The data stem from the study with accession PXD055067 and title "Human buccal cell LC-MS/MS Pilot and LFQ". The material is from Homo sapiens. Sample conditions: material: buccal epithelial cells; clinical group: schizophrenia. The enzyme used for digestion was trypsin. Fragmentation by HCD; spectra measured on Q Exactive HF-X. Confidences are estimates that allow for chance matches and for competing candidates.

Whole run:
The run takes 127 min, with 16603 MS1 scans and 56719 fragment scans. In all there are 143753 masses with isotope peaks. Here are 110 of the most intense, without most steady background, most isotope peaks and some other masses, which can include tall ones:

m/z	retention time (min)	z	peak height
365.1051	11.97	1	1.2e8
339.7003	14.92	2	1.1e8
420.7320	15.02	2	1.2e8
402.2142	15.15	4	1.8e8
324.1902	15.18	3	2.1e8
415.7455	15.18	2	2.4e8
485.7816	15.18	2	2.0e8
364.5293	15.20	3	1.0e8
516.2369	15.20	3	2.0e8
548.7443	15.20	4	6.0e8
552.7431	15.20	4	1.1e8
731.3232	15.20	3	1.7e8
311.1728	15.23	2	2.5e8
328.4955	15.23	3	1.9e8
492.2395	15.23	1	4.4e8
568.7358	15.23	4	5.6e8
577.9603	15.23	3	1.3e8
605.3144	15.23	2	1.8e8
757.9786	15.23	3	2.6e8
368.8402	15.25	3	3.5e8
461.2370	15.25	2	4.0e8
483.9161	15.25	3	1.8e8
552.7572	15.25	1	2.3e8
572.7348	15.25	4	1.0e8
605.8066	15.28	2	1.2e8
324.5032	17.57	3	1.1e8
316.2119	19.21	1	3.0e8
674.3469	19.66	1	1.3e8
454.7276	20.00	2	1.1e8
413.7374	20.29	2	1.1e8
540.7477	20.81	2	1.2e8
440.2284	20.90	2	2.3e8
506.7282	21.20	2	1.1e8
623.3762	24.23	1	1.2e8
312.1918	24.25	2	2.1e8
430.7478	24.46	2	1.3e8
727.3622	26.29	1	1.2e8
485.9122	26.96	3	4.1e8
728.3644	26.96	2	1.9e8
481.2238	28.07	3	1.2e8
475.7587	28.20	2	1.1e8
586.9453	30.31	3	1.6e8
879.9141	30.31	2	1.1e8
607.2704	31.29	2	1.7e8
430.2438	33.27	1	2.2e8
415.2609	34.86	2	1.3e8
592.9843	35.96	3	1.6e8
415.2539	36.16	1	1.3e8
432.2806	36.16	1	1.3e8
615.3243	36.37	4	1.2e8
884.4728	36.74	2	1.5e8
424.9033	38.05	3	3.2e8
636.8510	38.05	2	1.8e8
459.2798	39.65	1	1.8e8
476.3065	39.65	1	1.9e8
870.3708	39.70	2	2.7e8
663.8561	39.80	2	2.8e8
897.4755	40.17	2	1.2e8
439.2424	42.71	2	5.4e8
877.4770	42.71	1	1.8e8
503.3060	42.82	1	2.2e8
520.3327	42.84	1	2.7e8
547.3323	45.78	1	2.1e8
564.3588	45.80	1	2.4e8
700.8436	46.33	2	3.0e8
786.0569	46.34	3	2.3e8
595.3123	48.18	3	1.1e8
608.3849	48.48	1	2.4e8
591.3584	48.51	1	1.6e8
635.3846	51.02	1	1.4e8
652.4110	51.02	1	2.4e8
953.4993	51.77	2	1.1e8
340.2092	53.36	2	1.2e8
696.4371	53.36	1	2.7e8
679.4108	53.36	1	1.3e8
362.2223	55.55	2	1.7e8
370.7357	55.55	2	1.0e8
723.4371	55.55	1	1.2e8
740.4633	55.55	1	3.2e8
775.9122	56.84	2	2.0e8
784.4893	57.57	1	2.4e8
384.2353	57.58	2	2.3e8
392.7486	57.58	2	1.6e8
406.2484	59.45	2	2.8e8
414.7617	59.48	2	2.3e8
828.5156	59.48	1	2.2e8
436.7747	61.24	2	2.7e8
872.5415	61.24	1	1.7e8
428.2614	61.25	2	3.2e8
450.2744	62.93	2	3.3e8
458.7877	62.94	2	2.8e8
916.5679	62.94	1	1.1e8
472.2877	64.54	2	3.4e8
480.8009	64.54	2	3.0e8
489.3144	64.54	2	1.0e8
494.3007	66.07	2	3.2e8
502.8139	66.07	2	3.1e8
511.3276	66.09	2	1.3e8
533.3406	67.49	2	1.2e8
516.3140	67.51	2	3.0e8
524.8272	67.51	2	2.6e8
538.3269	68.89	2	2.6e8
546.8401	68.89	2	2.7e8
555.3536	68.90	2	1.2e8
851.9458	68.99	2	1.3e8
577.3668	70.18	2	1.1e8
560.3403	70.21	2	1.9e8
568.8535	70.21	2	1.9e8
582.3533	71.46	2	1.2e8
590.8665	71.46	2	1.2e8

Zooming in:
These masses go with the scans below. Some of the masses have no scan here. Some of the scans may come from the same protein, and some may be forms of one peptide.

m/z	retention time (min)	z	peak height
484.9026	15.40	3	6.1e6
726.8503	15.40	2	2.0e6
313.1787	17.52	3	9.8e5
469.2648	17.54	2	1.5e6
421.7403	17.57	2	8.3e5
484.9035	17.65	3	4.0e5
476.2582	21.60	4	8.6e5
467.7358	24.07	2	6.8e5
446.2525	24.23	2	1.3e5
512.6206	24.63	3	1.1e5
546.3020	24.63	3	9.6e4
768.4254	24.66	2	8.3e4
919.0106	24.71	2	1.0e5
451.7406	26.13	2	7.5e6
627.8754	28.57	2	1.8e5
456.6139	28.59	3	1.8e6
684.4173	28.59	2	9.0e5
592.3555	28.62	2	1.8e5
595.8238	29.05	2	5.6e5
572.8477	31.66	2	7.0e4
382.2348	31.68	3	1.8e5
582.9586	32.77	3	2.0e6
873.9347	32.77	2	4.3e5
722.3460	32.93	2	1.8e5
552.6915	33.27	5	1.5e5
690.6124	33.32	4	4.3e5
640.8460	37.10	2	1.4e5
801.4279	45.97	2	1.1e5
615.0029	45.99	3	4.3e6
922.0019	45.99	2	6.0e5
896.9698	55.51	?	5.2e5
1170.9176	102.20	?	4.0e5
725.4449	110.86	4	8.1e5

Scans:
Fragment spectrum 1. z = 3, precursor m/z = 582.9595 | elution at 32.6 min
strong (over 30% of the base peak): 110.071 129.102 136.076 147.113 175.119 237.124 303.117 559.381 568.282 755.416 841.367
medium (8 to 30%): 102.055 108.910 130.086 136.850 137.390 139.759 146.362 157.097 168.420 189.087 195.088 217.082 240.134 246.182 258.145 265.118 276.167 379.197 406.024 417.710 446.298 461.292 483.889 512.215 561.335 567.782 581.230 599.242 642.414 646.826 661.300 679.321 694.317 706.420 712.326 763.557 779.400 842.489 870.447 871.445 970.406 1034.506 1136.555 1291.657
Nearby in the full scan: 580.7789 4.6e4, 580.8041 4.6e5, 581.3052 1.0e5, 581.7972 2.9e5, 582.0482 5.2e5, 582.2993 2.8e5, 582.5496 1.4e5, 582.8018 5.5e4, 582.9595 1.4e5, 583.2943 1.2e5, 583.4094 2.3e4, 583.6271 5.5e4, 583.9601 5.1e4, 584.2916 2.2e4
First choice: SETHGSLEEAM[Oxidation]LTVVK
Assignment confidence: almost certain
Close rivals: -
From: Annexin A8 (ANXA8, P13928) (or a close relative)
Fragment ions: 147.113 (y1), 246.182 (y2), 446.298 (y4), 559.381 (y5), 706.420 (y6), 217.082 (b2), 512.215 (b5), 599.242 (b6), 712.326 (b7), 841.367 (b8), 970.406 (b9), 129.102 (y1-H2O), 130.086 (y1-NH3), 581.230 (b6-H2O), 694.317 (b7-H2O), 189.087 (a2), 240.134 (internal GSL-H2O), 258.145 (internal GSL), 102.055 (E immonium), 110.071 (H immonium)

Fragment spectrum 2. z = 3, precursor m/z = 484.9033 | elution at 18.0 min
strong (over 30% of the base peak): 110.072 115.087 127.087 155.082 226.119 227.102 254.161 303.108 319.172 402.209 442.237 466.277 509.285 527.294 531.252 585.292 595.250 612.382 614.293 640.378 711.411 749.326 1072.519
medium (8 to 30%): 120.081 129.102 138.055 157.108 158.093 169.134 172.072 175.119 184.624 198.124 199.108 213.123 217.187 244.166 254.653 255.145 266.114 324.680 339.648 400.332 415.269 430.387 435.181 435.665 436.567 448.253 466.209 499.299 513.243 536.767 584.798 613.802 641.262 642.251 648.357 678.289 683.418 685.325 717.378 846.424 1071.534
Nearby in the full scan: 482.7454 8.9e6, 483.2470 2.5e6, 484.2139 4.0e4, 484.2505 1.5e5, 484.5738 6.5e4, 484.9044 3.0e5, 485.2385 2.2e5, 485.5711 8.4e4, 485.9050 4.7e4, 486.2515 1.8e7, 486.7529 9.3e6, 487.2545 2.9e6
First choice: RPVSSIAM[Oxidation]EM[Oxidation]SGR
Assignment confidence: almost certain
Close rivals: -
From: Mucin-21 (MUC21, Q5SSG8)
Fragment ions: 175.119 (y1), 319.172 (y3), 466.209 (y4), 595.250 (y5), 254.161 (b2), 527.294 (b5), 640.378 (b6), 711.411 (b7), 157.108 (y1-H2O), 158.093 (y1-NH3), 402.209 (y4-CH4SO), 531.252 (y5-CH4SO), 678.289 (y6-CH4SO), 749.326 (y7-CH4SO), 509.285 (b5-H2O), 255.145 (b5-H2O++), 499.299 (a5), 612.382 (a6), 683.418 (a7)

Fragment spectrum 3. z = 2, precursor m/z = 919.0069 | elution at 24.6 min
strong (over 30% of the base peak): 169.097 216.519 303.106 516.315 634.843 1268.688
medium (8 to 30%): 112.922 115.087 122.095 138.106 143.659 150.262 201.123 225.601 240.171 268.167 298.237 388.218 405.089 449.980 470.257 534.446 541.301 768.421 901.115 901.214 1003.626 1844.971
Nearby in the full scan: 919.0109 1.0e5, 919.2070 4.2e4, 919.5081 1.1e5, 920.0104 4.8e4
First choice: SLTPAVPVESKPDKPSGK
Assignment confidence: highly likely
Close rivals: -
From: Calpastatin (CAST, P20810)
Fragment ions: 388.218 (y4), 516.315 (y5), 1268.688 (y12), 634.843 (y12++), 768.421 (y15++), 201.123 (b2), 470.257 (b5), 268.167 (internal PAV), 541.301 (internal PVESK)

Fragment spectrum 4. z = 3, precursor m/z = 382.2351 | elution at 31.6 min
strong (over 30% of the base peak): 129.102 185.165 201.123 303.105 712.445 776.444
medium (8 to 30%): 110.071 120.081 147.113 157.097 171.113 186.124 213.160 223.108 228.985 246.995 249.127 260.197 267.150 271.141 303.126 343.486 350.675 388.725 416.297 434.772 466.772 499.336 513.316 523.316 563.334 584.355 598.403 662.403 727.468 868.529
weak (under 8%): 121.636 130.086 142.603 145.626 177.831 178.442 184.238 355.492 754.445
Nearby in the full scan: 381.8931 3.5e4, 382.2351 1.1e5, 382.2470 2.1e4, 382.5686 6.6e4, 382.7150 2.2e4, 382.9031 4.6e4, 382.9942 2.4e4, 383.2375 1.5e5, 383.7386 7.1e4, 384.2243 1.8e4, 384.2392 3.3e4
First choice: VLGVNVM[Oxidation]LRK
Assignment confidence: almost certain
Close rivals: -
From: Cellular retinoic acid-binding protein 2 (CRABP2, P29373)
Fragment ions: 147.113 (y1), 416.297 (y3), 563.334 (y4), 662.403 (y5), 776.444 (y6), 388.725 (y6++), 466.772 (y8++), 523.316 (y9++), 213.160 (b2), 129.102 (y1-H2O), 130.086 (y1-NH3), 499.336 (y4-CH4SO), 598.403 (y5-CH4SO), 712.445 (y6-CH4SO), 434.772 (y8-CH4SO++), 185.165 (a2), 271.141 (internal GVN)

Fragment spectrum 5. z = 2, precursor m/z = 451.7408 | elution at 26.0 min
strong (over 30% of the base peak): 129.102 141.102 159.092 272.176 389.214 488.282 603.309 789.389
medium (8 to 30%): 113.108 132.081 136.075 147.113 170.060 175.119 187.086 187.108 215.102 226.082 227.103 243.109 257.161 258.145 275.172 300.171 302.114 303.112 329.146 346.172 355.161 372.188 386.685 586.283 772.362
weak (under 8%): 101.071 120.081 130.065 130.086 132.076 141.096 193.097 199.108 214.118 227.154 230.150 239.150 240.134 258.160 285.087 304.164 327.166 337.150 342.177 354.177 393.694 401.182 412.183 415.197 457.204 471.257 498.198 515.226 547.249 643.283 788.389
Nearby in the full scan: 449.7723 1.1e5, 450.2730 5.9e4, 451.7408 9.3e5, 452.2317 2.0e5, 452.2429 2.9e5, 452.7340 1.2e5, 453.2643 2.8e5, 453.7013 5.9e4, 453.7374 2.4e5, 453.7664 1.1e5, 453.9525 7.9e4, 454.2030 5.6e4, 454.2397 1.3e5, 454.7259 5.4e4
First choice: IWDVNQK
Assignment confidence: almost certain
Close rivals: -
From: Interleukin-1 receptor antagonist protein (IL1RN, P18510)
Fragment ions: 147.113 (y1), 275.172 (y2), 389.214 (y3), 488.282 (y4), 603.309 (y5), 789.389 (y6), 300.171 (b2), 415.197 (b3), 129.102 (y1-H2O), 130.086 (y1-NH3), 257.161 (y2-H2O), 258.145 (y2-NH3), 372.188 (y3-NH3), 471.257 (y4-NH3), 586.283 (y5-NH3), 772.362 (y6-NH3), 386.685 (y6-NH3++), 272.176 (a2), 187.108 (internal DV-CO), 214.118 (internal VN), 215.102 (internal DV), 243.109 (internal NQ), 302.114 (internal WD), 329.146 (internal DVN), 342.177 (internal VNQ), 401.182 (internal WDV), 457.204 (internal DVNQ), 515.226 (internal WDVN), 101.071 (Q immonium), 159.092 (W immonium)

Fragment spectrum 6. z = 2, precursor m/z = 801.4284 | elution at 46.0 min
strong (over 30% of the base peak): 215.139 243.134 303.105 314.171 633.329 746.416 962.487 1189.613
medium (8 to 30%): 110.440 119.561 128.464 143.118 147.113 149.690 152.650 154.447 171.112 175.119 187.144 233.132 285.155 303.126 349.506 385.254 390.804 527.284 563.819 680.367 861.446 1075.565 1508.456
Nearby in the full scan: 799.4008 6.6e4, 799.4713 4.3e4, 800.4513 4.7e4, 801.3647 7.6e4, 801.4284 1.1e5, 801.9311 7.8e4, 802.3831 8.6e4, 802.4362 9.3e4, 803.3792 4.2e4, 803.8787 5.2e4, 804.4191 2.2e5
First choice: LEAVNITDLSENRK
Assignment confidence: almost certain
Close rivals: -
From: Interleukin-1 receptor antagonist protein (IL1RN, P18510)
Fragment ions: 147.113 (y1), 633.329 (y5), 746.416 (y6), 861.446 (y7), 962.487 (y8), 1075.565 (y9), 1189.613 (y10), 680.367 (y12++), 243.134 (b2), 314.171 (b3), 527.284 (b5), 215.139 (a2), 143.118 (internal AV-CO), 171.112 (internal AV), 285.155 (internal AVN)

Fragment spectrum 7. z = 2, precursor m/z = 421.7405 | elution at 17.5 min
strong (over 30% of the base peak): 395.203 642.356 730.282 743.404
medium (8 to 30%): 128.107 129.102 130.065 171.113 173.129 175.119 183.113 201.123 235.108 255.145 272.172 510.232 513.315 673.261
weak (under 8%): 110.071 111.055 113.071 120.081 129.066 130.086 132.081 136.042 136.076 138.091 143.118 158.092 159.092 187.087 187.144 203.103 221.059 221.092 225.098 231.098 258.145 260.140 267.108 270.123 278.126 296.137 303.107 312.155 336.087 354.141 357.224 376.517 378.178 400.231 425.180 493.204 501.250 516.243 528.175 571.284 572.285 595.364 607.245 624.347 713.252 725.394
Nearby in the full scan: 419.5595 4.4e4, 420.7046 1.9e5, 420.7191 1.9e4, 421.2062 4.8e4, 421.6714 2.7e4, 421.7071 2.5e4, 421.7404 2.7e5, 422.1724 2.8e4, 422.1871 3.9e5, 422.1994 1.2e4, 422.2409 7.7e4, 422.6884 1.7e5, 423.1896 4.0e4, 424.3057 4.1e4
First choice: VTELQPR
Assignment confidence: almost certain
Close rivals: -
From: Prostasin (PRSS8, Q16651)
Fragment ions: 175.119 (y1), 272.172 (y2), 400.231 (y3), 513.315 (y4), 642.356 (y5), 743.404 (y6), 201.123 (b2), 158.092 (y1-NH3), 255.145 (y2-NH3), 624.347 (y5-H2O), 725.394 (y6-H2O), 183.113 (b2-H2O), 312.155 (b3-H2O), 173.129 (a2)

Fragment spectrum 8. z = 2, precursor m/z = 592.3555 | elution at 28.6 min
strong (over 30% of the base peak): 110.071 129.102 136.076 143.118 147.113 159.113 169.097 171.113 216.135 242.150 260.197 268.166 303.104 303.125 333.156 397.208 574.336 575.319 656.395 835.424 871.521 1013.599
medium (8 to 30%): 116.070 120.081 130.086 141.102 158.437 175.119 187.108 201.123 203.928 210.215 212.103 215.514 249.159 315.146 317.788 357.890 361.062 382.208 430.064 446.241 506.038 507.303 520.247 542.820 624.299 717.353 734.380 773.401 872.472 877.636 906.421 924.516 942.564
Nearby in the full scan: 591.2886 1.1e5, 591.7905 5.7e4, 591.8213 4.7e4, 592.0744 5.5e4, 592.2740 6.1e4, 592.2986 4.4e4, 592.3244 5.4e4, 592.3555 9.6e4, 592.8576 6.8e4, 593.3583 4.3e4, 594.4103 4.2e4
First choice: VAAASKPAVEIK
Assignment confidence: almost certain
Close rivals: -
From: Cellular retinoic acid-binding protein 2 (CRABP2, P29373)
Fragment ions: 147.113 (y1), 260.197 (y2), 656.395 (y6), 871.521 (y8), 942.564 (y9), 1013.599 (y10), 507.303 (y10++), 542.820 (y11++), 171.113 (b2), 242.150 (b3), 924.516 (b10), 129.102 (y1-H2O), 130.086 (y1-NH3), 382.208 (b5-H2O), 143.118 (a2), 268.166 (internal PAV), 397.208 (internal PAVE)

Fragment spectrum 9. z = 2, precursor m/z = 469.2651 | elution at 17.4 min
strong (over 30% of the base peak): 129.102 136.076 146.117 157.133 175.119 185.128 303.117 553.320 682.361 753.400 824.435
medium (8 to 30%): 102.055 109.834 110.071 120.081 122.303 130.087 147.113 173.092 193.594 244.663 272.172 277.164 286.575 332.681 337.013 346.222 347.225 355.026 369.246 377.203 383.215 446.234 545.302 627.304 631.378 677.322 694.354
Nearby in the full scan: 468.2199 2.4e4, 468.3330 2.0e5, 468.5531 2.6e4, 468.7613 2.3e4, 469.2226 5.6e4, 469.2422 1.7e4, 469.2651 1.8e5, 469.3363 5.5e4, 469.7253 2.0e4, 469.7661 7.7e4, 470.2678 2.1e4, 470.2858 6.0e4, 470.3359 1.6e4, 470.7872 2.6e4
First choice: LAAEGLAHR
Assignment confidence: almost certain
Close rivals: -
From: Protein FAM25A (FAM25A, B3EWG3)
Fragment ions: 175.119 (y1), 383.215 (y3), 553.320 (y5), 277.164 (y5++), 682.361 (y6), 753.400 (y7), 377.203 (y7++), 824.435 (y8), 185.128 (b2), 332.681 (y6-H2O++), 157.133 (a2), 102.055 (E immonium), 110.071 (H immonium)

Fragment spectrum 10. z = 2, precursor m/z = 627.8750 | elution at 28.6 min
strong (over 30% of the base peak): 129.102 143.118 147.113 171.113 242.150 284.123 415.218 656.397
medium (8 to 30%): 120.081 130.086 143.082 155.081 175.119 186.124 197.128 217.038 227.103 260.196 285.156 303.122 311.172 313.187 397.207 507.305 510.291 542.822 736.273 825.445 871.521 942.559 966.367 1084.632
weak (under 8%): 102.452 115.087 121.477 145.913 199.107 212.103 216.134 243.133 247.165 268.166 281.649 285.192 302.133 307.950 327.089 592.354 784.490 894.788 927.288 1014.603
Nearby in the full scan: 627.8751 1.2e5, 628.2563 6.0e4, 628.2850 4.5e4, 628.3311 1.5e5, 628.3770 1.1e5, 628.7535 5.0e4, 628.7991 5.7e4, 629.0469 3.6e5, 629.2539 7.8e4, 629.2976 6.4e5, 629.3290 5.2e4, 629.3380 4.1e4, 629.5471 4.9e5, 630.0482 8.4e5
Compared with scan 8, this peptide measures about 71.04 Da heavier. Shared peaks include scan 8's y1, y2, y6, y8, y9, y10++ and y11++. Shifted by that mass: that scan's b2 to 242.150 (b3 here), b3 to 313.187 (b4 here), y10 to 1084.632 (y11 here).
First choice: AVAAASKPAVEIK
Assignment confidence: almost certain
Close rivals: -
From: Cellular retinoic acid-binding protein 2 (CRABP2, P29373)
Fragment ions: 147.113 (y1), 260.196 (y2), 656.397 (y6), 784.490 (y7), 871.521 (y8), 942.559 (y9), 507.305 (y10++), 1084.632 (y11), 542.822 (y11++), 592.354 (y12++), 171.113 (b2), 242.150 (b3), 313.187 (b4), 129.102 (y1-H2O), 130.086 (y1-NH3), 143.118 (a2), 285.192 (a4), 115.087 (internal AA-CO), 143.082 (internal AA), 216.134 (internal SK), 243.133 (internal EI), 268.166 (internal PAV), 397.207 (internal PAVE), 510.291 (internal PAVEI)

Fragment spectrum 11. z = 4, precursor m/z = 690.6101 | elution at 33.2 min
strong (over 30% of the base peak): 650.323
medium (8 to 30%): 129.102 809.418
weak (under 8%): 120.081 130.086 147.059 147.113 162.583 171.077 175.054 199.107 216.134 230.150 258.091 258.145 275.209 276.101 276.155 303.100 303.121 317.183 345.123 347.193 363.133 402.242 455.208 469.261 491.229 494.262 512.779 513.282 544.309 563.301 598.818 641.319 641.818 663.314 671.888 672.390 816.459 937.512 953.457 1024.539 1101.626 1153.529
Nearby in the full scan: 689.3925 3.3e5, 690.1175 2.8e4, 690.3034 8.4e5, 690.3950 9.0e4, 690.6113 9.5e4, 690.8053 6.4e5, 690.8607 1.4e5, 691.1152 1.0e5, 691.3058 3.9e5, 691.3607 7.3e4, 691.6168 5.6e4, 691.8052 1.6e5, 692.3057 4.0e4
First choice: TKPQDM[Oxidation]ISAGGESVAGITAISGKPGDKK
Assignment confidence: highly likely
Close rivals: -
From: Calpastatin (CAST, P20810)
Fragment ions: 147.113 (y1), 275.209 (y2), 544.309 (y5), 816.459 (y8), 1101.626 (y11), 671.888 (y14++), 230.150 (b2), 129.102 (y1-H2O), 130.086 (y1-NH3), 672.390 (y14++ isotope)

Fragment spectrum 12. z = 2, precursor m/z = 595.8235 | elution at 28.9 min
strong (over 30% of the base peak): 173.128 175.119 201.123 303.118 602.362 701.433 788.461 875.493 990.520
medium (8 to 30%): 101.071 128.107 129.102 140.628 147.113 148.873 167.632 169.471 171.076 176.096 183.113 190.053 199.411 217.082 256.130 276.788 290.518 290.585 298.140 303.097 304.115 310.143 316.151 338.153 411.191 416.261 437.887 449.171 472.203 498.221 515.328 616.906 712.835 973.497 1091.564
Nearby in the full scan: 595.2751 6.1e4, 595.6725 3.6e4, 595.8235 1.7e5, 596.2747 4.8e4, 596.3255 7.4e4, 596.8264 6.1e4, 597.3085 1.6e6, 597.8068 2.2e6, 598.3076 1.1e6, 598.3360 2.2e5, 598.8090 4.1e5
First choice: VTDSSVSVQLR
Assignment confidence: almost certain
Close rivals: -
From: F-box only protein 50 (NCCRP1, Q6ZVX7)
Fragment ions: 175.119 (y1), 416.261 (y3), 515.328 (y4), 602.362 (y5), 701.433 (y6), 788.461 (y7), 875.493 (y8), 990.520 (y9), 1091.564 (y10), 201.123 (b2), 316.151 (b3), 973.497 (y9-NH3), 183.113 (b2-H2O), 298.140 (b3-H2O), 472.203 (b5-H2O), 173.128 (a2), 217.082 (internal TD), 304.115 (internal TDS), 101.071 (Q immonium)

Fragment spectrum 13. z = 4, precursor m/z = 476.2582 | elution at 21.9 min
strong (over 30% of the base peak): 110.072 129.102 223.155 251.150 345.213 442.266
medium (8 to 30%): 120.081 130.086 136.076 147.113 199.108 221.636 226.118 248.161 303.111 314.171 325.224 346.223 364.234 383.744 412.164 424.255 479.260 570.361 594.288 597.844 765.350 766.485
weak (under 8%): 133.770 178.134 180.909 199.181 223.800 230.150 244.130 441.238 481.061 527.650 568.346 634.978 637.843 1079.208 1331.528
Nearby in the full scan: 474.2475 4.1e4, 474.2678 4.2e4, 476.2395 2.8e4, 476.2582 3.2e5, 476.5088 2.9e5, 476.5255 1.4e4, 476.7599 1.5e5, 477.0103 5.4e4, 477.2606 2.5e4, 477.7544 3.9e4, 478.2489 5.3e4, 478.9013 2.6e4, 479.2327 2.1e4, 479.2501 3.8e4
First choice: HLLDDNGQDKPVKPPTK
Assignment confidence: almost certain
Close rivals: -
From: Calpastatin (CAST, P20810)
Fragment ions: 147.113 (y1), 248.161 (y2), 345.213 (y3), 442.266 (y4), 221.636 (y4++), 570.361 (y5), 766.485 (y7), 383.744 (y7++), 597.844 (y11++), 251.150 (b2), 364.234 (b3), 479.260 (b4), 594.288 (b5), 765.350 (b7), 129.102 (y1-H2O), 130.086 (y1-NH3), 230.150 (y2-H2O), 424.255 (y4-H2O), 346.223 (b3-H2O), 223.155 (a2), 199.108 (internal PT), 244.130 (internal DK), 325.224 (internal KPV), 110.072 (H immonium)

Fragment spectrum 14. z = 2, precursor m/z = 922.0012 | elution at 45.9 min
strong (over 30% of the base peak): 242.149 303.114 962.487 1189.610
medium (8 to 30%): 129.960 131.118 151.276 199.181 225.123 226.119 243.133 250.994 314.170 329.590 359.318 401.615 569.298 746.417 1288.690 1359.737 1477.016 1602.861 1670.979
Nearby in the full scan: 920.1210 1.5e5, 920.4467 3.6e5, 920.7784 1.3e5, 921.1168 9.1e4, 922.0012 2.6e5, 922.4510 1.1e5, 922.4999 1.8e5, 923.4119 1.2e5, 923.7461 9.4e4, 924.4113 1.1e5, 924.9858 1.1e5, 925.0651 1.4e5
Relative to scan 6, this peptide measures about 241.15 Da heavier. The two peak together, so the shorter may have broken off the longer in the ion source. Shared peaks include scan 6's y6, y8 and y10.
First choice: LQLEAVNITDLSENRK
Assignment confidence: highly likely
Close rivals: -
From: Interleukin-1 receptor antagonist protein (IL1RN, P18510)
Fragment ions: 746.417 (y6), 962.487 (y8), 1189.610 (y10), 1288.690 (y11), 1359.737 (y12), 242.149 (b2), 225.123 (b2-NH3), 243.133 (internal LE), 314.170 (internal LEA)

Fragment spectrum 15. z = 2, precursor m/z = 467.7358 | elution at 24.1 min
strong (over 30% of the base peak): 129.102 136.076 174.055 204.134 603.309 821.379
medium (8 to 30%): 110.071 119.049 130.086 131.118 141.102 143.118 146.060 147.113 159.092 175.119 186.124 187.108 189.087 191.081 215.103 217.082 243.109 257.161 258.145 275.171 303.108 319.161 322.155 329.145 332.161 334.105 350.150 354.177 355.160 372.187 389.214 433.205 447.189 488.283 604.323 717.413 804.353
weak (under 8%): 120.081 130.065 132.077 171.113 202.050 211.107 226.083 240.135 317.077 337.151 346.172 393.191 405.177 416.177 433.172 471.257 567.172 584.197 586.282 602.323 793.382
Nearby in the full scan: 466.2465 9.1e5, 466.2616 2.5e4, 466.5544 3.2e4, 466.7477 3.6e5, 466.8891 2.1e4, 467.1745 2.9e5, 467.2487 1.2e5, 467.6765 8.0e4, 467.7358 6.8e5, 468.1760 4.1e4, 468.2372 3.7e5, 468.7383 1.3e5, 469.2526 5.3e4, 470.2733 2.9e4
Compared with scan 5, this peptide measures about 31.99 Da heavier. Shared peaks include that scan's y1, y2, y3, y4 and y5. Moved by the same mass: scan 5's b2 to 332.161, b3 to 447.189, y6 to 821.379.
First choice: IW[Dioxidation]DVNQK
Assignment confidence: highly likely
Close rivals: -
From: Interleukin-1 receptor antagonist protein (IL1RN, P18510)
Fragment ions: 147.113 (y1), 275.171 (y2), 389.214 (y3), 488.283 (y4), 603.309 (y5), 821.379 (y6), 332.161 (b2), 447.189 (b3), 129.102 (y1-H2O), 130.086 (y1-NH3), 257.161 (y2-H2O), 258.145 (y2-NH3), 372.187 (y3-NH3), 471.257 (y4-NH3), 586.282 (y5-NH3), 804.353 (y6-NH3), 329.145 (internal DVN), 433.172 (internal W[Dioxidation]DV), 159.092 (W immonium)

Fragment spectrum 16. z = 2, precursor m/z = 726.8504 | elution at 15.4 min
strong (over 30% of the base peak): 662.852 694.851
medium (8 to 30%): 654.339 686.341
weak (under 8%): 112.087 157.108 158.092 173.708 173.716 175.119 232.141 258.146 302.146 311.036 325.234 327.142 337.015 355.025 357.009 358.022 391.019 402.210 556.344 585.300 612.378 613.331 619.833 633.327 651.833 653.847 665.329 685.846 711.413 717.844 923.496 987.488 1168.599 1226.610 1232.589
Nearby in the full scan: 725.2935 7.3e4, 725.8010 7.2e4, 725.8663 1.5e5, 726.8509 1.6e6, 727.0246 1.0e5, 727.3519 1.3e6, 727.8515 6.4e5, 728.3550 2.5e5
First choice: RPVSSIAM[Oxidation]EM[Oxidation]SGR
Assignment confidence: highly likely
Close rivals: -
From: Mucin-21 (MUC21, Q5SSG8)
Fragment ions: 175.119 (y1), 232.141 (y2), 711.413 (b7), 987.488 (b9), 157.108 (y1-H2O), 158.092 (y1-NH3), 302.146 (y3-NH3), 402.210 (y4-CH4SO), 1232.589 (y12-CH4SO), 923.496 (b9-CH4SO), 325.234 (a3), 694.851 (prec-CH4SO++), 717.844 (prec-H2O++), 112.087 (R-NH3 immonium)

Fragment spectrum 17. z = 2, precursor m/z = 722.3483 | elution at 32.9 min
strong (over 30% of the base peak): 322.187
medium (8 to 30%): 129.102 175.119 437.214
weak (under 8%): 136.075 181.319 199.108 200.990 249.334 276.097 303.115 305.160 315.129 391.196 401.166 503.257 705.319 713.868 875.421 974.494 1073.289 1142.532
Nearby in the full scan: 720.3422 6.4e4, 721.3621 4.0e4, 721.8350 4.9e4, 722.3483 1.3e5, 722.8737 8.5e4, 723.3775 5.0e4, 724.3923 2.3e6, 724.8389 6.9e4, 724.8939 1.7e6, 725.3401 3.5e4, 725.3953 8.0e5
First choice: KFGTSHMM[Oxidation]VSFR
Assignment confidence: less likely
Close rivals: KFGTSHM[Oxidation]MVSFR - less likely
From: Cilia- and flagella-associated protein 54 (CFAP54, Q96N23), if the peptide is right
Fragment ions (top candidate): 175.119 (y1), 322.187 (y2), 305.160 (y2-NH3), 503.257 (b5-H2O)

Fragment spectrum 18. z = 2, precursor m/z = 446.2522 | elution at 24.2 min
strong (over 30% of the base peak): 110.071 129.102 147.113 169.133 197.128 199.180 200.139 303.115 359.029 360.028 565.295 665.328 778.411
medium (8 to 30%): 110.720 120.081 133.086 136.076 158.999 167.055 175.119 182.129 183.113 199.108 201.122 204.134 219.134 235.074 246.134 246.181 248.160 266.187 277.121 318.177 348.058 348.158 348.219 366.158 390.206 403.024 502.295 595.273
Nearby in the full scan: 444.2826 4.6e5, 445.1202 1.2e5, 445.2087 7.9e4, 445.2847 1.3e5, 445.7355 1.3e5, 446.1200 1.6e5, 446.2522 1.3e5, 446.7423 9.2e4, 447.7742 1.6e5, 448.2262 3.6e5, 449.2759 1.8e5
First choice: ILM[Dioxidation]AINGK
Assignment confidence: highly likely
Close rivals: -
From: Membrane-associated progesterone receptor component 1 (PGRMC1, O00264)
Fragment ions: 147.113 (y1), 204.134 (y2), 318.177 (y3), 502.295 (y5), 665.328 (y6), 778.411 (y7), 390.206 (b3), 129.102 (y1-H2O), 199.180 (a2), 348.158 (internal LM[Dioxidation]A)

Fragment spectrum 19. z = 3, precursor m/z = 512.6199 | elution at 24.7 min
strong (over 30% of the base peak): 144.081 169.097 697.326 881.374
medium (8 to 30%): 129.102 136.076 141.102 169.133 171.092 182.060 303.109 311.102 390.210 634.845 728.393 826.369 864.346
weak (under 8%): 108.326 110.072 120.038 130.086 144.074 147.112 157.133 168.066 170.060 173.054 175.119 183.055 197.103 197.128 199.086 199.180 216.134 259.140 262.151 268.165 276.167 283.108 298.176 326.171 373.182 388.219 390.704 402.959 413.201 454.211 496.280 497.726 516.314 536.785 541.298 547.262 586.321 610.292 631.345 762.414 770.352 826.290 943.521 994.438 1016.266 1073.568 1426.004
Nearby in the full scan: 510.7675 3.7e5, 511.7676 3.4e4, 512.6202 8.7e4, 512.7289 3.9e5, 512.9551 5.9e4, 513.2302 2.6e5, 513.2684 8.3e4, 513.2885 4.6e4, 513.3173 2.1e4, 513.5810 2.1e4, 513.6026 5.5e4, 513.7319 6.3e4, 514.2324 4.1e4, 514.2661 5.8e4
Against scan 3, this peptide measures about 301.16 Da lighter. Shared peaks include scan 3's y4, y5 and y12++. Shifted by that mass: that scan's b5 to 169.097 (b2 here).
First choice: PAVPVESKPDKPSGK
Assignment confidence: almost certain
Close rivals: -
From: Calpastatin (CAST, P20810)
Fragment ions: 147.112 (y1), 388.219 (y4), 516.314 (y5), 631.345 (y6), 728.393 (y7), 943.521 (y9), 536.785 (y10++), 586.321 (y11++), 634.845 (y12++), 169.097 (b2), 268.165 (b3), 129.102 (y1-H2O), 130.086 (y1-NH3), 141.102 (a2)

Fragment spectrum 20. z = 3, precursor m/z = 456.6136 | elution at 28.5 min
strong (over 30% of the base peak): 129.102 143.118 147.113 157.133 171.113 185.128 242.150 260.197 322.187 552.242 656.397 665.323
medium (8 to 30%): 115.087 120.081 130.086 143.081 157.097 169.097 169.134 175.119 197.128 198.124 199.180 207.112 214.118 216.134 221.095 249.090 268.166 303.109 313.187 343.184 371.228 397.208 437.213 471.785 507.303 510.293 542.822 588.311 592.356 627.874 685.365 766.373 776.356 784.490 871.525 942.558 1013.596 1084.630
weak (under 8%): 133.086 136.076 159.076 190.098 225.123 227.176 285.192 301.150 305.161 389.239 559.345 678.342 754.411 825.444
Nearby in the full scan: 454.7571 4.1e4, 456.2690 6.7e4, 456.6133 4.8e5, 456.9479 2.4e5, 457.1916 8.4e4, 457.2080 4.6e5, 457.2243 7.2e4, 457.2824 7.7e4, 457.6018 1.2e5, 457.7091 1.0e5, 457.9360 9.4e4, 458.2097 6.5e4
Against scan 10, this peptide measures about 113.08 Da heavier. The two peak together, so the shorter may have broken off the longer in the ion source. Shared peaks include that scan's y6, y7, y8, y9, y10++, y11, y11++ and y12++.
First choice: IAVAAASKPAVEIK
Assignment confidence: almost certain
Close rivals: -
From: Cellular retinoic acid-binding protein 2 (CRABP2, P29373)
Fragment ions: 147.113 (y1), 260.197 (y2), 389.239 (y3), 559.345 (y5), 656.397 (y6), 784.490 (y7), 871.525 (y8), 942.558 (y9), 471.785 (y9++), 1013.596 (y10), 507.303 (y10++), 1084.630 (y11), 542.822 (y11++), 592.356 (y12++), 627.874 (y13++), 185.128 (b2), 129.102 (y1-H2O), 130.086 (y1-NH3), 371.228 (y3-H2O), 157.133 (a2), 214.118 (internal AAA), 242.150 (internal AVA), 268.166 (internal PAV), 301.150 (internal AAAS), 313.187 (internal SKP), 397.208 (internal PAVE), 510.293 (internal PAVEI)

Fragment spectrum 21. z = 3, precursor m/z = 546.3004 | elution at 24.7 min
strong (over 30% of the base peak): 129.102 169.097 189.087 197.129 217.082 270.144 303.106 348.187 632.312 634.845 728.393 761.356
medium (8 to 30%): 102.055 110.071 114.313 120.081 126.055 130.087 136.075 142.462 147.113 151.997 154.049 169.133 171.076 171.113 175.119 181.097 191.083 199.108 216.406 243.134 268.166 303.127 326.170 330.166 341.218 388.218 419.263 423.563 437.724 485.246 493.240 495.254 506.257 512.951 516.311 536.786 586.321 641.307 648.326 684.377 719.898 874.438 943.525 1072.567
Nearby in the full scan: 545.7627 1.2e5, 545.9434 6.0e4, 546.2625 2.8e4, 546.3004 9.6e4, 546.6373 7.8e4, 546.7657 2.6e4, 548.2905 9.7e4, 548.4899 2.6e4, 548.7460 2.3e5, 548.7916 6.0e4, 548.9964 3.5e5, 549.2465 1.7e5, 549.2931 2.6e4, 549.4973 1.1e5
Against scan 19, this peptide measures about 101.04 Da heavier. The two peak together, so the shorter may have broken off the longer in the ion source. Recurring here: scan 19's y1, y4, y5, y7, y9, y10++, y11++ and y12++. Moved by the same mass: that scan's b2 to 270.144 (b3 here).
First choice: TPAVPVESKPDKPSGK
Assignment confidence: almost certain
Close rivals: -
From: Calpastatin (CAST, P20810)
Fragment ions: 147.113 (y1), 388.218 (y4), 516.311 (y5), 728.393 (y7), 943.525 (y9), 1072.567 (y10), 536.786 (y10++), 586.321 (y11++), 634.845 (y12++), 684.377 (y13++), 719.898 (y14++), 199.108 (b2), 270.144 (b3), 129.102 (y1-H2O), 130.087 (y1-NH3), 181.097 (b2-H2O), 171.113 (a2), 268.166 (internal PAV), 326.170 (internal PVE), 102.055 (E immonium)

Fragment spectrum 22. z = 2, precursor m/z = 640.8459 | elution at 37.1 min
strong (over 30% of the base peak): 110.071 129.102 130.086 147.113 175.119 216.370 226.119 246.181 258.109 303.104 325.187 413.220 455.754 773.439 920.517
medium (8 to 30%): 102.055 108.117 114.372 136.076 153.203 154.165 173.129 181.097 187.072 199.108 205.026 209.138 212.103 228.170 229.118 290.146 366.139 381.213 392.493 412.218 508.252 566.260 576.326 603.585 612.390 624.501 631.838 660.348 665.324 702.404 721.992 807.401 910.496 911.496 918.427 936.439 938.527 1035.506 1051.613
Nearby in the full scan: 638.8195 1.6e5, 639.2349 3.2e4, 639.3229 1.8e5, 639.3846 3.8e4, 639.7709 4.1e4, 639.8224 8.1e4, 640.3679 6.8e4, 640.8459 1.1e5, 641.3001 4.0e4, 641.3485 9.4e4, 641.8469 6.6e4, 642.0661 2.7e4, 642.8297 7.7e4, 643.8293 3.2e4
First choice: EGAIHAVEEVVK
Assignment confidence: almost certain
Close rivals: -
From: Protein FAM25A (FAM25A, B3EWG3)
Fragment ions: 147.113 (y1), 246.181 (y2), 702.404 (y6), 773.439 (y7), 910.496 (y8), 455.754 (y8++), 576.326 (y11++), 187.072 (b2), 258.109 (b3), 508.252 (b5), 290.146 (b6++), 807.401 (b8), 936.439 (b9), 1035.506 (b10), 129.102 (y1-H2O), 130.086 (y1-NH3), 228.170 (y2-H2O), 660.348 (b7-H2O), 918.427 (b9-H2O), 102.055 (a1), 631.838 (prec-H2O++), 229.118 (internal VE), 110.071 (H immonium), 911.496 (y8 isotope)

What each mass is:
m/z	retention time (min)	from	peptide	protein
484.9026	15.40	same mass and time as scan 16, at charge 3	RPVSSIAM[Oxidation]EM[Oxidation]SGR	MUC21
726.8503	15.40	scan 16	RPVSSIAM[Oxidation]EM[Oxidation]SGR	MUC21
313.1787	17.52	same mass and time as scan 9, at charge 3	LAAEGLAHR	FAM25A
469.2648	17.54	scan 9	LAAEGLAHR	FAM25A
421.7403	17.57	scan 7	VTELQPR	PRSS8
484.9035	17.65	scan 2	RPVSSIAM[Oxidation]EM[Oxidation]SGR	MUC21
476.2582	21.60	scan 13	HLLDDNGQDKPVKPPTK	CAST
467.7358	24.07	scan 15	IW[Dioxidation]DVNQK	IL1RN
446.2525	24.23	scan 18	ILM[Dioxidation]AINGK	PGRMC1
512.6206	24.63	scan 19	PAVPVESKPDKPSGK	CAST
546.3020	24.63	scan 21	TPAVPVESKPDKPSGK	CAST
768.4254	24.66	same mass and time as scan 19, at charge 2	PAVPVESKPDKPSGK	CAST
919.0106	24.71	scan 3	SLTPAVPVESKPDKPSGK	CAST
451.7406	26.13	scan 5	IWDVNQK	IL1RN
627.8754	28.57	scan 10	AVAAASKPAVEIK	CRABP2
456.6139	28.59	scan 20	IAVAAASKPAVEIK	CRABP2
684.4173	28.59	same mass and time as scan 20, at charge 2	IAVAAASKPAVEIK	CRABP2
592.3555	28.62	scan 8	VAAASKPAVEIK	CRABP2
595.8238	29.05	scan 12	VTDSSVSVQLR	NCCRP1
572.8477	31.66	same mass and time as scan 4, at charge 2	VLGVNVM[Oxidation]LRK	CRABP2
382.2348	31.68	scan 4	VLGVNVM[Oxidation]LRK	CRABP2
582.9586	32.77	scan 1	SETHGSLEEAM[Oxidation]LTVVK	ANXA8 (or a close relative)
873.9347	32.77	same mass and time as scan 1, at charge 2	SETHGSLEEAM[Oxidation]LTVVK	ANXA8 (or a close relative)
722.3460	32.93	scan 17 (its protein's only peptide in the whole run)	KFGTSHMM[Oxidation]VSFR (only a guess)	CFAP54, if the peptide is right (rests on one peptide)
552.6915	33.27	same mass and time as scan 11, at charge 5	TKPQDM[Oxidation]ISAGGESVAGITAISGKPGDKK	CAST
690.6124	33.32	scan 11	TKPQDM[Oxidation]ISAGGESVAGITAISGKPGDKK	CAST
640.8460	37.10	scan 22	EGAIHAVEEVVK	FAM25A
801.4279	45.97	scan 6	LEAVNITDLSENRK	IL1RN
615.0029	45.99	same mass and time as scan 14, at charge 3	LQLEAVNITDLSENRK	IL1RN
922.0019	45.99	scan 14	LQLEAVNITDLSENRK	IL1RN
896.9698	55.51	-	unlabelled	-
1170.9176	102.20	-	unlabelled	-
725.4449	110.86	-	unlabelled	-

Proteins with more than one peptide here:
- Scans 3, 11, 13, 19 and 21: 5 peptides of Calpastatin (CAST, P20810). These scans cover residues 101-128, 133-150 and 620-636 of its 708 residues.
- Scans 4, 8, 10 and 20: 4 peptides of Cellular retinoic acid-binding protein 2 (CRABP2, P29373). These scans cover residues 22-45 of its 138 residues.
- Scans 5, 6, 14 and 15: 3 peptides of Interleukin-1 receptor antagonist protein (IL1RN, P18510). These scans cover residues 40-46 and 103-118 of its 177 residues.
- Scans 9 and 22: 2 peptides of Protein FAM25A (FAM25A, B3EWG3). These scans cover residues 8-16 and 22-33 of its 89 residues.